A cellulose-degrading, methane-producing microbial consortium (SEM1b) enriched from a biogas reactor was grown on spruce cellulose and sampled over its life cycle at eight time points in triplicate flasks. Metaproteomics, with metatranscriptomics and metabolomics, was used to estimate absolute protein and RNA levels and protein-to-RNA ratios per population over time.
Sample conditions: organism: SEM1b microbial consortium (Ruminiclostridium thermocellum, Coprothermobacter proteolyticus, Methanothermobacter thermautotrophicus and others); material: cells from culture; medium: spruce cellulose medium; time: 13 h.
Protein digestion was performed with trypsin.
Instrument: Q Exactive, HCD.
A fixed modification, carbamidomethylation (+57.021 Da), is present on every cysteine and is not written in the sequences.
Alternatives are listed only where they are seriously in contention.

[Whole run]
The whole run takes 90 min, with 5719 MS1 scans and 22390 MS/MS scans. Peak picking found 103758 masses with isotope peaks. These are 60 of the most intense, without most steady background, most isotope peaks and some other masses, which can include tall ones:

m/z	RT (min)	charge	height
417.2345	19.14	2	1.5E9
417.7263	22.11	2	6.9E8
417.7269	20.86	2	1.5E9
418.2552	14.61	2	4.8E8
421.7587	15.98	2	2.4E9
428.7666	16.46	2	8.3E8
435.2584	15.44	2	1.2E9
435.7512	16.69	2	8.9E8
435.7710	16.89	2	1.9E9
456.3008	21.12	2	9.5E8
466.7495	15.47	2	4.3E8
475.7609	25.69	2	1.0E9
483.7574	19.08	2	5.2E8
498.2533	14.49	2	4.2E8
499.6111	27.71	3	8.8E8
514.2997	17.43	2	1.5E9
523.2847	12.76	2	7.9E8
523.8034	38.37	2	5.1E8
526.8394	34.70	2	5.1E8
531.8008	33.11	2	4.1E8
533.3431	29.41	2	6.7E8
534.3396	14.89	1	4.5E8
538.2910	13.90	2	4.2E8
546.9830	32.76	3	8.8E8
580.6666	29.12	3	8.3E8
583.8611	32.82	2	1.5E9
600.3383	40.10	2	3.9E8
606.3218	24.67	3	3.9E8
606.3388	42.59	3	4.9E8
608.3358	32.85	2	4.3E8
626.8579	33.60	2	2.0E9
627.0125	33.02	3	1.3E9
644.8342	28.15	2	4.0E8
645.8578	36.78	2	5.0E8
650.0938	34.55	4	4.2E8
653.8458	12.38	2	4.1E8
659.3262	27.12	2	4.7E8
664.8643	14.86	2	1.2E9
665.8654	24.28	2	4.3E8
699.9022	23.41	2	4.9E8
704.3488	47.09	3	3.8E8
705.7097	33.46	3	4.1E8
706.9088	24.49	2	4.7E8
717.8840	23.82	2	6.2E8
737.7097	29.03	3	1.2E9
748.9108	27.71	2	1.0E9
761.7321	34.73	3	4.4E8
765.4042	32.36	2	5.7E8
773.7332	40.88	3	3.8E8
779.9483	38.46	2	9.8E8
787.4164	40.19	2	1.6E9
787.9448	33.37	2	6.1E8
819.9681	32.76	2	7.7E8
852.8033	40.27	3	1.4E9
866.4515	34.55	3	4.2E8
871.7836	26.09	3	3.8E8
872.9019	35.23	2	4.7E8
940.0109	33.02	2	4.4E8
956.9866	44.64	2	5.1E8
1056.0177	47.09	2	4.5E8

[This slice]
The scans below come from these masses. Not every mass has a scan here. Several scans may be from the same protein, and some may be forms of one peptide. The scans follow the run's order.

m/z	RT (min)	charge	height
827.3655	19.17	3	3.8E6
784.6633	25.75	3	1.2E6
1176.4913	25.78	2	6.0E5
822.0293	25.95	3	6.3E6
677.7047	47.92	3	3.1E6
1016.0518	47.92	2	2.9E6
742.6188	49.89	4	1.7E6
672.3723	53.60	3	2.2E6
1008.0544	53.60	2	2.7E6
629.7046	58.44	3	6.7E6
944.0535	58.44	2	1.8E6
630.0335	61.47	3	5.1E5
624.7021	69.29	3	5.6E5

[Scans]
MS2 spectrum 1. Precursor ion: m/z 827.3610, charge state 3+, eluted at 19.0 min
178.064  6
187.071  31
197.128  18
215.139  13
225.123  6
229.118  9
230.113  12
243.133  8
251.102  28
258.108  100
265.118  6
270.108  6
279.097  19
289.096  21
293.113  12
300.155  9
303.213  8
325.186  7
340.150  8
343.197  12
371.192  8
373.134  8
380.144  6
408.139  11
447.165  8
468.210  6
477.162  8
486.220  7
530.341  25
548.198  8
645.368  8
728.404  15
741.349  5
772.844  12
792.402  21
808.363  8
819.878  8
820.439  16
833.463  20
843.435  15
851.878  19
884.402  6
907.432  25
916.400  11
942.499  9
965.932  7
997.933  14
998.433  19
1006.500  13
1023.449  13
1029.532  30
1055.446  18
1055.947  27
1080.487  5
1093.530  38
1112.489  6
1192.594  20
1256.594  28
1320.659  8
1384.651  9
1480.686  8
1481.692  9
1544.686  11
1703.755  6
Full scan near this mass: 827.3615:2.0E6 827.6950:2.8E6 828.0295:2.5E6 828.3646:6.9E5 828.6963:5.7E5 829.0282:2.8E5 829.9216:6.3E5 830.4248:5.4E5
Assigned peaks: 303.21 y2 +RK, 530.34 y4 +NL, 645.37 y5 +D, 792.40 y6 +M(+15.99), 907.43 y7 +D, 1006.50 y8 +V, 1093.53 y9 +S, 1256.59 y10 +Y, 1384.65 y11 +Q, 1544.69 y12 +C, 772.84 y12(2+), 808.36 y13(2+) +A, 851.88 y14(2+) +S, 916.40 y15(2+) +E, 997.93 y16(2+) +Y, 1055.45 y17(2+) +D, 258.11 b3 +AGE, 371.19 b4 +I, 486.22 b5 +D, 728.40 y6-CH4SO, 843.44 y7-CH4SO, 942.50 y8-CH4SO, 1029.53 y9-CH4SO, 1192.59 y10-CH4SO, 1320.66 y11-CH4SO, 1480.69 y12-CH4SO, 819.88 y14-CH4SO(2+), 884.40 y15-CH4SO(2+), 965.93 y16-CH4SO(2+), 1023.45 y17-CH4SO(2+), 468.21 b5-H2O, 230.11 a3, 343.20 a4, 187.07 internal GE, 215.14 internal EI-CO, 225.12 internal EI-H2O, 229.12 internal ID, 243.13 internal EI, 251.10 internal YS, 265.12 internal YE-CO, 279.10 internal DY, 289.10 internal CQ, 293.11 internal YE, 300.16 internal GEI, 380.14 internal YES, 408.14 internal DYE, 447.17 internal SACQ, 477.16 internal VDM(+15.99)D, 998.43 y16(2+) 13C, 1055.95 y17(2+) 13C, 1481.69 y12-CH4SO 13C
ID: AGEIDYESACQYSVDM(+15.99)DNLRK (99%)
From: Twitching motility protein (Cthe_1106, A3DEF9, Acetivibrio thermocellus)

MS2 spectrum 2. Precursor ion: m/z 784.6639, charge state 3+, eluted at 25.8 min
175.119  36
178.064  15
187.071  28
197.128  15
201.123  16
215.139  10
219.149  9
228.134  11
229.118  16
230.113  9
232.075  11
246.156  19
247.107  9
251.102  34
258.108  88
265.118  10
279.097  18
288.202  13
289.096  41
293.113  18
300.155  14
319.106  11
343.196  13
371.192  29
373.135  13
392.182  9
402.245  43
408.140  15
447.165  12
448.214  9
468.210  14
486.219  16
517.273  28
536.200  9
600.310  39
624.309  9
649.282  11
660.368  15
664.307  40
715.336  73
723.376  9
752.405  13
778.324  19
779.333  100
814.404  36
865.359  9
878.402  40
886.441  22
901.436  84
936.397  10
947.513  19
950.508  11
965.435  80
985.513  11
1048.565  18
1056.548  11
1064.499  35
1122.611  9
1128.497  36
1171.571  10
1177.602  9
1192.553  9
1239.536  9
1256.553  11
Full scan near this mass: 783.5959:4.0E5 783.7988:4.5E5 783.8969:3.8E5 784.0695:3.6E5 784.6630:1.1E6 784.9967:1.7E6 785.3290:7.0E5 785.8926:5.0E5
Relative to scan 1, the neutral mass is about 128.09 Da lighter. Recurring here: scan 1's b3, b4 and b5. Shifted by that mass: scan 1's y2 to 175.12 (y1 here), y4 to 402.25 (y3 here), y5 to 517.27 (y4 here), y6 to 664.31 (y5 here), y7 to 779.33 (y6 here).
Assigned peaks: 175.12 y1 +R, 288.20 y2 +L, 402.25 y3 +N, 517.27 y4 +D, 664.31 y5 +M(+15.99), 779.33 y6 +D, 878.40 y7 +V, 965.44 y8 +S, 1128.50 y9 +Y, 1256.55 y10 +Q, 258.11 b3 +AGE, 371.19 b4 +I, 486.22 b5 +D, 649.28 b6 +Y, 778.32 b7 +E, 865.36 b8 +S, 936.40 b9 +A, 600.31 y5-CH4SO, 715.34 y6-CH4SO, 814.40 y7-CH4SO, 901.44 y8-CH4SO, 1064.50 y9-CH4SO, 1192.55 y10-CH4SO, 1239.54 y10-NH3, 468.21 b5-H2O, 230.11 a3, 343.20 a4, 187.07 internal GE, 201.12 internal ID-CO, 228.13 internal NL, 229.12 internal ID, 232.08 internal AC, 251.10 internal YS, 265.12 internal YE-CO, 279.10 internal DY, 289.10 internal CQ, 293.11 internal YE, 300.16 internal GEI, 319.11 internal SAC, 392.18 internal IDY, 408.14 internal DYE, 447.17 internal SACQ
ID: AGEIDYESACQYSVDM(+15.99)DNLR (99%)
From: Twitching motility protein (Cthe_1106, A3DEF9, Acetivibrio thermocellus)

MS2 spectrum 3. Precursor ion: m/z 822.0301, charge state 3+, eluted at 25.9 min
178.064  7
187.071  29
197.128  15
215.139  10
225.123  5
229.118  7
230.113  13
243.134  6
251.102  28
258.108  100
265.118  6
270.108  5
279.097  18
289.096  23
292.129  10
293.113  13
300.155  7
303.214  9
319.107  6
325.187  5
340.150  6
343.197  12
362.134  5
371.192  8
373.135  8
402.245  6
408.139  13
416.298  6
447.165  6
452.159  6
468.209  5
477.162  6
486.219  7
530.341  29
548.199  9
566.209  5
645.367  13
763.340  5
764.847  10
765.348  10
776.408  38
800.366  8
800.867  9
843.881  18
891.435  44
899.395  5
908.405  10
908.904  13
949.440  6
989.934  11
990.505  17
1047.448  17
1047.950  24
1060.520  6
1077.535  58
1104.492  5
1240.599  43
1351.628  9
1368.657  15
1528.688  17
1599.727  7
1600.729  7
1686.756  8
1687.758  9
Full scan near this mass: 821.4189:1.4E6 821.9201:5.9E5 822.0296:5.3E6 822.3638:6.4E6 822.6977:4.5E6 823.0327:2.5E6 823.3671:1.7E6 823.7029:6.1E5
Against scan 1, the neutral mass is about 15.99 Da lighter. Shared peaks include scan 1's b3, b4, b5, y2, y4 and y5. Shifted by that mass: scan 1's y6 to 776.41, y7 to 891.44, y8 to 990.51, y9 to 1077.54, y10 to 1240.60.
Assigned peaks: 303.21 y2 +RK, 416.30 y3 +L, 530.34 y4 +N, 645.37 y5 +D, 776.41 y6 +M, 891.44 y7 +D, 990.51 y8 +V, 1077.54 y9 +S, 1240.60 y10 +Y, 1368.66 y11 +Q, 1528.69 y12 +C, 764.85 y12(2+), 1599.73 y13 +A, 800.37 y13(2+), 1686.76 y14 +S, 843.88 y14(2+), 908.41 y15(2+) +E, 989.93 y16(2+) +Y, 1047.45 y17(2+) +D, 258.11 b3 +AGE, 371.19 b4 +I, 486.22 b5 +D, 1351.63 y11-NH3, 899.40 y15-H2O(2+), 468.21 b5-H2O, 230.11 a3, 343.20 a4, 187.07 internal GE, 215.14 internal EI-CO, 225.12 internal EI-H2O, 229.12 internal ID, 243.13 internal EI, 251.10 internal YS, 265.12 internal YE-CO, 279.10 internal DY, 289.10 internal CQ, 292.13 internal QY, 293.11 internal YE, 300.16 internal GEI, 319.11 internal SAC, 408.14 internal DYE, 447.17 internal SACQ, 452.16 internal CQY, 765.35 y12(2+) 13C, 800.87 y13(2+) 13C, 908.90 y15(2+) 13C, 1047.95 y17(2+) 13C, 1600.73 y13 13C, 1687.76 y14 13C
ID: AGEIDYESACQYSVDMDNLRK (99%)
From: Twitching motility protein (Cthe_1106, A3DEF9, Acetivibrio thermocellus)

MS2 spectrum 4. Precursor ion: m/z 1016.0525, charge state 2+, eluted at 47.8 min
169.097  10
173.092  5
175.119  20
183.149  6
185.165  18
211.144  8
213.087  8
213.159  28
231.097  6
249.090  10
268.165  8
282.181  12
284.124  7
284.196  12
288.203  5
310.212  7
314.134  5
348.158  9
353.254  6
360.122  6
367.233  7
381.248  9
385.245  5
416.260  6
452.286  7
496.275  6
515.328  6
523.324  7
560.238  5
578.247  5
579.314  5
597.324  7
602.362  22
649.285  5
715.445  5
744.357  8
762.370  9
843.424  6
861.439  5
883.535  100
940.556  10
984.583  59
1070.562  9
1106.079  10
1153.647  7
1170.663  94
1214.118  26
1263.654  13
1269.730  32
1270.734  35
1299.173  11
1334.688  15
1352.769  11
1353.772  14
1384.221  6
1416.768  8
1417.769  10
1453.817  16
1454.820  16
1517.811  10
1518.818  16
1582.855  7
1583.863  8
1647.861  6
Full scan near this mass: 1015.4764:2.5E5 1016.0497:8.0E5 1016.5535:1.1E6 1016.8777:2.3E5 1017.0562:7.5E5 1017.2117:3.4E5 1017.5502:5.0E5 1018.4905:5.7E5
Assigned peaks: 175.12 y1 +R, 288.20 y2 +I, 515.33 y4 +NL, 602.36 y5 +S, 715.45 y6 +I, 883.54 y8 +PA, 984.58 y9 +T, 1170.66 y10 +W, 1269.73 y11 +V, 1416.77 y12 +M(+15.99), 1517.81 y13 +T, 213.16 b2 +VL, 284.20 b3 +A, 385.25 b4 +T, 762.37 b7 +ETM(+15.99), 861.44 b8 +V, 1352.77 y12-CH4SO, 1453.82 y13-CH4SO, 1582.86 y14-CH4SO, 367.23 b4-H2O, 496.28 b5-H2O, 597.32 b6-H2O, 744.36 b7-H2O, 843.42 b8-H2O, 185.17 a2, 169.10 internal PA, 173.09 internal AT, 213.09 internal TE-H2O, 231.10 internal TE, 249.09 internal TM(+15.99), 282.18 internal PAI, 348.16 internal TM(+15.99)V, 1270.73 y11 13C, 1353.77 y12-CH4SO 13C, 1417.77 y12 13C, 1454.82 y13-CH4SO 13C, 1518.82 y13 13C, 1583.86 y14-CH4SO 13C
ID: VLATETM(+15.99)VWTPAISNLIR (99%)
From: Twitching motility protein (Cthe_1106, A3DEF9, Acetivibrio thermocellus)

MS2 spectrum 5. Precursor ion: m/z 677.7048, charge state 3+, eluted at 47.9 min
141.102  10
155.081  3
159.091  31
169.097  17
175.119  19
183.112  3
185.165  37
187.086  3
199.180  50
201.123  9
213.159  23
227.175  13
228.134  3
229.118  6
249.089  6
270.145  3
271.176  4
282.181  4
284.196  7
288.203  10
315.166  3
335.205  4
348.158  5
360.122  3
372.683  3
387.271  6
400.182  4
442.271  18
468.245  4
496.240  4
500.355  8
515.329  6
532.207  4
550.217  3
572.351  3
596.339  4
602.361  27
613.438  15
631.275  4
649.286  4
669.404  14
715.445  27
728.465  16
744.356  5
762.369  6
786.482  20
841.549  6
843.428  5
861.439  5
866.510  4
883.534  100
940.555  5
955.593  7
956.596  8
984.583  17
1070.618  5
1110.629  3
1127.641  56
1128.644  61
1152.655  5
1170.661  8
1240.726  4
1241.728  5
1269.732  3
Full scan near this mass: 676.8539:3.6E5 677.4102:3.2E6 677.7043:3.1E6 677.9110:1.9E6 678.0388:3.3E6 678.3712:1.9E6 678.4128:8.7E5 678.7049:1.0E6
The same neutral mass as scan 4, in a different charge state and at about the same time. The peaks in common include that scan's y2, y4, y5, y6, y8, y9, y10 and y11.
Assigned peaks: 175.12 y1 +R, 288.20 y2 +I, 515.33 y4 +NL, 602.36 y5 +S, 715.45 y6 +I, 786.48 y7 +A, 883.53 y8 +P, 442.27 y8(2+), 984.58 y9 +T, 1170.66 y10 +W, 1269.73 y11 +V, 213.16 b2 +VL, 284.20 b3 +A, 762.37 b7, 861.44 b8 +V, 271.18 y2-NH3, 866.51 y8-NH3, 1152.66 y10-H2O, 744.36 b7-H2O, 843.43 b8-H2O, 185.17 a2, 141.10 internal PA-CO, 169.10 internal PA, 183.11 internal IS-H2O, 201.12 internal IS, 228.13 internal NL, 249.09 internal TM(+15.99), 270.15 internal TPA, 282.18 internal PAI, 315.17 internal ISN, 348.16 internal TM(+15.99)V, 596.34 internal PAISNL, 159.09 immonium W
ID: VLATETM(+15.99)VWTPAISNLIR (99%)
From: Twitching motility protein (Cthe_1106, A3DEF9, Acetivibrio thermocellus)
Looks chimeric with: IIGDNLDILVLR (2+, m/z 677.41): 227.18 b2, 387.27 y3, 500.36 y4, 613.44 y5, 728.47 y6, 841.55 y7, 955.59 y8, 1070.62 y9, 1127.64 y10, 1240.73 y11

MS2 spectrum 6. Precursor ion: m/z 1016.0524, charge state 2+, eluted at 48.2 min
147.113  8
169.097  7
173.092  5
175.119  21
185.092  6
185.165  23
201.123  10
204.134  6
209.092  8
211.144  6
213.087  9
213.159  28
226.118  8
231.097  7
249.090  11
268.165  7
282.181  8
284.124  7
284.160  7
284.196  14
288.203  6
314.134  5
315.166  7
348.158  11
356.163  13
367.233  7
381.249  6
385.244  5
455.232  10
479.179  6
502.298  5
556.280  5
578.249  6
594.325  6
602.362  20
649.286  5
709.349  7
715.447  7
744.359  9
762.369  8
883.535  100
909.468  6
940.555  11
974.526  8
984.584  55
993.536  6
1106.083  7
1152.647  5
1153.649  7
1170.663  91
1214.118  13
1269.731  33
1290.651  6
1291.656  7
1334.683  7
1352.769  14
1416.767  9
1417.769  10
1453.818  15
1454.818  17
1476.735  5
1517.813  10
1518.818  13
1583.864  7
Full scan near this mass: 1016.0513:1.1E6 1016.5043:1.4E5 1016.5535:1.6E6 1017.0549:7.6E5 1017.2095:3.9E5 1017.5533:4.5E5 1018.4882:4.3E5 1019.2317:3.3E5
The same precursor as scan 4 and at about the same time. The peaks in common include that scan's y5, y6, y8, y9, y10, y11, y12 and y13.
Assigned peaks: 175.12 y1 +R, 288.20 y2 +I, 602.36 y5 +SNL, 715.45 y6 +I, 883.54 y8 +PA, 984.58 y9 +T, 1170.66 y10 +W, 1269.73 y11 +V, 1416.77 y12 +M(+15.99), 1517.81 y13 +T, 213.16 b2 +VL, 284.20 b3 +A, 385.24 b4 +T, 762.37 b7 +ETM(+15.99), 1152.65 y10-H2O, 1352.77 y12-CH4SO, 1453.82 y13-CH4SO, 367.23 b4-H2O, 744.36 b7-H2O, 185.17 a2, 169.10 internal PA, 173.09 internal AT, 201.12 internal IS, 213.09 internal TE-H2O, 231.10 internal TE, 249.09 internal TM(+15.99), 282.18 internal PAI, 315.17 internal ISN, 348.16 internal TM(+15.99)V, 479.18 internal TETM(+15.99), 1153.65 y10-H2O 13C, 1417.77 y12 13C, 1454.82 y13-CH4SO 13C, 1518.82 y13 13C
ID: VLATETM(+15.99)VWTPAISNLIR (99%)
From: Twitching motility protein (Cthe_1106, A3DEF9, Acetivibrio thermocellus)

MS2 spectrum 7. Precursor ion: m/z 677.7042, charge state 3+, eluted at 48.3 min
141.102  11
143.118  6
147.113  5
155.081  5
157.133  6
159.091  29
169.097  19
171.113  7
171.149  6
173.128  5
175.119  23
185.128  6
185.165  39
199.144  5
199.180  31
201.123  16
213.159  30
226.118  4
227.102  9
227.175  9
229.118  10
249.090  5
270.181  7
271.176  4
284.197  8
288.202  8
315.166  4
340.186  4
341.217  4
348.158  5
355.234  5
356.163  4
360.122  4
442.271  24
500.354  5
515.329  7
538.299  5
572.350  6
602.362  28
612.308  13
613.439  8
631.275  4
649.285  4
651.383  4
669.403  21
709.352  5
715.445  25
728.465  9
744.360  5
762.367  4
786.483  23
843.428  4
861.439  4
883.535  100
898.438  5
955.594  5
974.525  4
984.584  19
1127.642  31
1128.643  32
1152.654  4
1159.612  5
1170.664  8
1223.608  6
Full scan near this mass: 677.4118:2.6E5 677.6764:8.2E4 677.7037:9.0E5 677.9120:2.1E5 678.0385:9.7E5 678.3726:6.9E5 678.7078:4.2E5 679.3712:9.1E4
Same neutral mass as scan 4, in a different charge state and at about the same time. The peaks in common include scan 4's y1, y2, y4, y5, y6, y8, y9 and y10.
Assigned peaks: 175.12 y1 +R, 288.20 y2 +I, 515.33 y4 +NL, 602.36 y5 +S, 715.45 y6 +I, 786.48 y7 +A, 883.54 y8 +P, 442.27 y8(2+), 984.58 y9 +T, 1170.66 y10 +W, 213.16 b2 +VL, 284.20 b3 +A, 762.37 b7, 861.44 b8 +V, 271.18 y2-NH3, 1152.65 y10-H2O, 744.36 b7-H2O, 843.43 b8-H2O, 185.17 a2, 141.10 internal PA-CO, 157.13 internal LA-CO, 169.10 internal PA, 173.13 internal IS-CO, 185.13 internal LA, 201.12 internal IS, 249.09 internal TM(+15.99), 315.17 internal ISN, 341.22 internal NLI, 348.16 internal TM(+15.99)V, 159.09 immonium W
ID: VLATETM(+15.99)VWTPAISNLIR (99%)
From: Twitching motility protein (Cthe_1106, A3DEF9, Acetivibrio thermocellus)
Looks chimeric with: IIGDNLDILVLR (2+, m/z 677.41): 227.18 b2, 500.35 y4, 613.44 y5, 728.47 y6, 955.59 y8, 1127.64 y10

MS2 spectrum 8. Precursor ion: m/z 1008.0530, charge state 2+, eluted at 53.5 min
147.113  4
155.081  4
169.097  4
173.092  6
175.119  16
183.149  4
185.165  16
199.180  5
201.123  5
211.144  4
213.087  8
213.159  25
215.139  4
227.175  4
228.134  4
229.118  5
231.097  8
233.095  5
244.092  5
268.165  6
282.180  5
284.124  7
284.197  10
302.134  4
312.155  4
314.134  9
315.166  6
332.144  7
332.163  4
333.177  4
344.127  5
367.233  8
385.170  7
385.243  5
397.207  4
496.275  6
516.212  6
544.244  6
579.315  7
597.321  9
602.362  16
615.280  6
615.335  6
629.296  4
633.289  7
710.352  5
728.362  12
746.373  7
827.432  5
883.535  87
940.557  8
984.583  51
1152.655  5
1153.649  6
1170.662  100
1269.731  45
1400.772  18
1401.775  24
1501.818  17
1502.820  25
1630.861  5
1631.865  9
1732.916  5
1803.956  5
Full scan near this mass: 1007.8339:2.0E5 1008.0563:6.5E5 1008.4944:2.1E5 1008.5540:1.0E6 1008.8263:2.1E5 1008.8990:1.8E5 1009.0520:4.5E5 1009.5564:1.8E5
Compared with scan 6, the neutral mass is about 16.00 Da lighter. Shared peaks include scan 6's b3, b4, y1, y5, y8, y9, y10 and y11. Shifted by that mass: that scan's b7 to 746.37, y12 to 1400.77, y13 to 1501.82.
Assigned peaks: 175.12 y1 +R, 602.36 y5, 883.54 y8 +PAI, 984.58 y9 +T, 1170.66 y10 +W, 1269.73 y11 +V, 1400.77 y12 +M, 1501.82 y13 +T, 1630.86 y14 +E, 213.16 b2 +VL, 284.20 b3 +A, 385.24 b4 +T, 615.34 b6 +ET, 746.37 b7 +M, 1152.66 y10-H2O, 367.23 b4-H2O, 496.28 b5-H2O, 597.32 b6-H2O, 728.36 b7-H2O, 827.43 b8-H2O, 185.17 a2, 155.08 internal AT-H2O, 169.10 internal PA, 173.09 internal AT, 199.18 internal LI-CO, 201.12 internal IS, 213.09 internal TE-H2O, 227.18 internal LI, 228.13 internal NL, 231.10 internal TE, 233.10 internal TM, 282.18 internal PAI, 284.12 internal ATE-H2O, 302.13 internal ATE, 314.13 internal TET-H2O, 315.17 internal ISN, 332.14 internal TET, 332.16 internal TMV, 1153.65 y10-H2O 13C, 1401.78 y12 13C, 1502.82 y13 13C, 1631.87 y14 13C
ID: VLATETMVWTPAISNLIR (99%)
From: Twitching motility protein (Cthe_1106, A3DEF9, Acetivibrio thermocellus)

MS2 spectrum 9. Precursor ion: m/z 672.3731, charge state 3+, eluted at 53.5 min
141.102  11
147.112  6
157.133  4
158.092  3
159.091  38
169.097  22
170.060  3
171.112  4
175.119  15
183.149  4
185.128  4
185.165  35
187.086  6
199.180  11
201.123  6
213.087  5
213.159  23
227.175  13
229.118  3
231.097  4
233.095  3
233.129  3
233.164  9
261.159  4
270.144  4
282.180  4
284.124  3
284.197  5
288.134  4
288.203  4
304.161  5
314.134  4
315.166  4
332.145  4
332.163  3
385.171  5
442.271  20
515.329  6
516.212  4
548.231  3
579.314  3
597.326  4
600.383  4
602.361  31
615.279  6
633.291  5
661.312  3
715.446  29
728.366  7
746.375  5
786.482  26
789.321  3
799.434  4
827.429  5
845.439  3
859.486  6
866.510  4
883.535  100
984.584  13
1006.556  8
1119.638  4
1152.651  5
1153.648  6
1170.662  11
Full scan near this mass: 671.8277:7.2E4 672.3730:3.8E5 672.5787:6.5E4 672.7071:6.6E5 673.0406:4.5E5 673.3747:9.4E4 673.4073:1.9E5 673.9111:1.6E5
The same neutral mass as scan 8, at another charge and at about the same time. Recurring here: scan 8's b2, b3, b7, y1, y5, y8, y9 and y10.
Assigned peaks: 175.12 y1 +R, 288.20 y2 +I, 515.33 y4 +NL, 602.36 y5 +S, 715.45 y6 +I, 786.48 y7 +A, 883.54 y8 +P, 442.27 y8(2+), 984.58 y9 +T, 1170.66 y10 +W, 213.16 b2 +VL, 284.20 b3 +A, 746.38 b7, 845.44 b8 +V, 158.09 y1-NH3, 866.51 y8-NH3, 1152.65 y10-H2O, 597.33 b6-H2O, 728.37 b7-H2O, 827.43 b8-H2O, 185.17 a2, 141.10 internal PA-CO, 157.13 internal LA-CO, 169.10 internal PA, 185.13 internal LA, 199.18 internal LI-CO, 201.12 internal IS, 213.09 internal TE-H2O, 227.18 internal LI, 231.10 internal TE, 233.10 internal TM, 270.14 internal TPA, 282.18 internal PAI, 288.13 internal WT, 314.13 internal TET-H2O, 315.17 internal ISN, 332.15 internal TET, 332.16 internal TMV, 159.09 immonium W, 1153.65 y10-H2O 13C
ID: VLATETMVWTPAISNLIR (99%)
From: Twitching motility protein (Cthe_1106, A3DEF9, Acetivibrio thermocellus)

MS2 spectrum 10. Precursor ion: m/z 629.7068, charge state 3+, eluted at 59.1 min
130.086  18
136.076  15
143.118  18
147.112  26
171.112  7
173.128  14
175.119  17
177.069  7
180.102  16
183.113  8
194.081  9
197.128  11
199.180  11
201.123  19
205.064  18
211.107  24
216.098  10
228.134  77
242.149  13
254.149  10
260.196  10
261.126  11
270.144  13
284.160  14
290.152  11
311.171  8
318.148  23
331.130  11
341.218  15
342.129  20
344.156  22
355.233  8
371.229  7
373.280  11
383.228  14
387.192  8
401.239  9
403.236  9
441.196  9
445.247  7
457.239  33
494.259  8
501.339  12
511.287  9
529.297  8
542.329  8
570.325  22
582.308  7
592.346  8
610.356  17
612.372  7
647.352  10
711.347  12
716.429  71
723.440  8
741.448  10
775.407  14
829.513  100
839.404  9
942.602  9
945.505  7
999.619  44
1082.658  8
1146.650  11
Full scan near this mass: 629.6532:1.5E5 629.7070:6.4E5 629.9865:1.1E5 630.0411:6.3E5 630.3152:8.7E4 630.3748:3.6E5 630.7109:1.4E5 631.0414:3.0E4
Assigned peaks: 147.11 y1 +K, 260.20 y2 +I, 373.28 y3 +L, 501.34 y4 +Q, 716.43 y6 +SQ, 829.51 y7 +I, 942.60 y8 +I, 999.62 y9 +G, 1146.65 y10 +M(+15.99), 228.13 b2 +VQ, 341.22 b3 +L, 529.30 b5 +ST, 741.45 b7 +VL, 945.51 b9 +M(+15.99)G, 130.09 y1-NH3, 612.37 y5-NH3, 1082.66 y10-CH4SO, 211.11 b2-NH3, 511.29 b5-H2O, 610.36 b6-H2O, 723.44 b7-H2O, 143.12 internal GI-CO, 171.11 internal GI, 173.13 internal LS-CO, 177.07 internal M(+15.99)G-CO, 183.11 internal LS-H2O, 201.12 internal LS, 205.06 internal M(+15.99)G, 216.10 internal SQ, 242.15 internal QL, 261.13 internal LM(+15.99), 318.15 internal LM(+15.99)G, 344.16 internal SQQ, 355.23 internal QLI, 371.23 internal GIIS, 401.24 internal LSTV, 457.24 internal ISQQ
ID: VQLSTVLM(+15.99)GIISQQLIK (99%)
From: Twitching motility protein (Cthe_1106, A3DEF9, Acetivibrio thermocellus)

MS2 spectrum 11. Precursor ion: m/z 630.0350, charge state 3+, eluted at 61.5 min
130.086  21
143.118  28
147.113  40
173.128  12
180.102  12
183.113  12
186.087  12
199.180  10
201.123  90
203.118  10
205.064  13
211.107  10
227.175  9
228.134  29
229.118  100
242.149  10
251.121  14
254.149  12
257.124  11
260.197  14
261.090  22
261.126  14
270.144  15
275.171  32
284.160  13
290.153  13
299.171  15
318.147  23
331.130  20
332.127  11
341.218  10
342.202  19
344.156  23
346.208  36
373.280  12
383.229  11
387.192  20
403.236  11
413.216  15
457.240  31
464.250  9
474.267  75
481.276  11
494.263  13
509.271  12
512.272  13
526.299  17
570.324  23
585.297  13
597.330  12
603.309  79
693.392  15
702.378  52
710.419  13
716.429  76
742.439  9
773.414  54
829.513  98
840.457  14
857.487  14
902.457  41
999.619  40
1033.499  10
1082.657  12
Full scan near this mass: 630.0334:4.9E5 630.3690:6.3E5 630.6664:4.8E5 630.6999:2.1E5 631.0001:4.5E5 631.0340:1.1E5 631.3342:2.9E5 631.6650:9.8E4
Compared with scan 10, the neutral mass is about 0.98 Da heavier. The peaks in common include that scan's y1, y2, y3, y6, y7 and y9. Shifted by that mass: that scan's b2 to 229.12, b3 to 342.20, b7 to 742.44.
Assigned peaks: 147.11 y1 +K, 260.20 y2 +I, 373.28 y3 +L, 716.43 y6 +SQQ, 829.51 y7 +I, 999.62 y9 +GI, 229.12 b2 +VQ(+0.98), 342.20 b3 +L, 742.44 b7, 130.09 y1-NH3, 1082.66 y10-CH4SO, 211.11 b2-H2O, 512.27 b5-H2O, 201.12 a2, 318.15 internal LM(+15.99)G, 344.16 internal SQQ, 457.24 internal ISQQ
ID: VQ(+0.98)LSTVLM(+15.99)GIISQQLIK (90%)
From: Twitching motility protein (Cthe_1106, A3DEF9, Acetivibrio thermocellus)

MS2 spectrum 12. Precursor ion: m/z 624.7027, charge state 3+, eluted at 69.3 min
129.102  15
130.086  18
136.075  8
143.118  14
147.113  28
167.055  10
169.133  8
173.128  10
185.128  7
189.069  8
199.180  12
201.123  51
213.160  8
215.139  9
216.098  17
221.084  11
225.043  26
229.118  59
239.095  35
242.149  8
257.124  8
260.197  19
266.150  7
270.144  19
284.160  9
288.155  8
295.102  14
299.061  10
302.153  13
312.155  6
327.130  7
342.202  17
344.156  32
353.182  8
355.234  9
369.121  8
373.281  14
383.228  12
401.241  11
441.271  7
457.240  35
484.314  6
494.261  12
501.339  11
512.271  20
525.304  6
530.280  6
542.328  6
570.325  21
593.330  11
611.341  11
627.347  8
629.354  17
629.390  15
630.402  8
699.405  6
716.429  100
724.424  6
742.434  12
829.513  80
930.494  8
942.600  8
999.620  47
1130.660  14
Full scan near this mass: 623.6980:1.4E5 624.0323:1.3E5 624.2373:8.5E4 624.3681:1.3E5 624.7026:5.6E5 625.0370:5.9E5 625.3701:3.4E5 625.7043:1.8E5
Compared with scan 11, this peptide measures about 16.00 Da lighter. The peaks in common include scan 11's b3, b7, y1, y2, y3, y6, y7 and y9.
Assigned peaks: 147.11 y1 +K, 260.20 y2 +I, 373.28 y3 +L, 501.34 y4 +Q, 716.43 y6 +SQ, 829.51 y7 +I, 942.60 y8 +I, 999.62 y9 +G, 1130.66 y10 +M, 229.12 b2 +VQ(+0.98), 342.20 b3 +L, 530.28 b5 +ST, 629.35 b6 +V, 742.43 b7 +L, 930.49 b9 +MG, 129.10 y1-H2O, 130.09 y1-NH3, 484.31 y4-NH3, 699.41 y6-NH3, 512.27 b5-H2O, 611.34 b6-H2O, 724.42 b7-H2O, 201.12 a2, 189.07 internal MG, 213.16 internal VL, 216.10 internal SQ, 242.15 internal QL, 257.12 internal QQ, 270.14 internal STV-H2O, 288.16 internal STV, 302.15 internal LMG, 344.16 internal SQQ, 355.23 internal QLI, 401.24 internal LSTV, 457.24 internal ISQQ
ID: VQ(+0.98)LSTVLMGIISQQLIK (98%)
From: Twitching motility protein (Cthe_1106, A3DEF9, Acetivibrio thermocellus)

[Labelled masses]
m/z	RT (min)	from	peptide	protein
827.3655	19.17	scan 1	AGEIDYESACQYSVDM(+15.99)DNLRK	Twitching motility protein (A3DEF9)
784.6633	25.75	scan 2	AGEIDYESACQYSVDM(+15.99)DNLR	Twitching motility protein (A3DEF9)
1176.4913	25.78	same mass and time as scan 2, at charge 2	AGEIDYESACQYSVDM(+15.99)DNLR	Twitching motility protein (A3DEF9)
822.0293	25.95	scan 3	AGEIDYESACQYSVDMDNLRK	Twitching motility protein (A3DEF9)
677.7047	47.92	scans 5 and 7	VLATETM(+15.99)VWTPAISNLIR	Twitching motility protein (A3DEF9)
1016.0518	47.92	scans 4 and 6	VLATETM(+15.99)VWTPAISNLIR	Twitching motility protein (A3DEF9)
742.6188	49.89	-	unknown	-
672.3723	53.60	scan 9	VLATETMVWTPAISNLIR	Twitching motility protein (A3DEF9)
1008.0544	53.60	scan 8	VLATETMVWTPAISNLIR	Twitching motility protein (A3DEF9)
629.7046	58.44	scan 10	VQLSTVLM(+15.99)GIISQQLIK	Twitching motility protein (A3DEF9)
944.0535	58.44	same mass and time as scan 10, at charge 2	VQLSTVLM(+15.99)GIISQQLIK	Twitching motility protein (A3DEF9)
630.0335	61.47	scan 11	VQ(+0.98)LSTVLM(+15.99)GIISQQLIK	Twitching motility protein (A3DEF9)
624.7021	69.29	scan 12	VQ(+0.98)LSTVLMGIISQQLIK	Twitching motility protein (A3DEF9)

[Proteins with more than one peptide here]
- Scans 1, 2, 3, 4, 5, 6, 7, 8, 9, 10, 11 and 12: 4 peptides of Twitching motility protein (Cthe_1106, A3DEF9, Acetivibrio thermocellus). These scans cover residues 254-270, 278-295 and 327-347 of its 351 residues.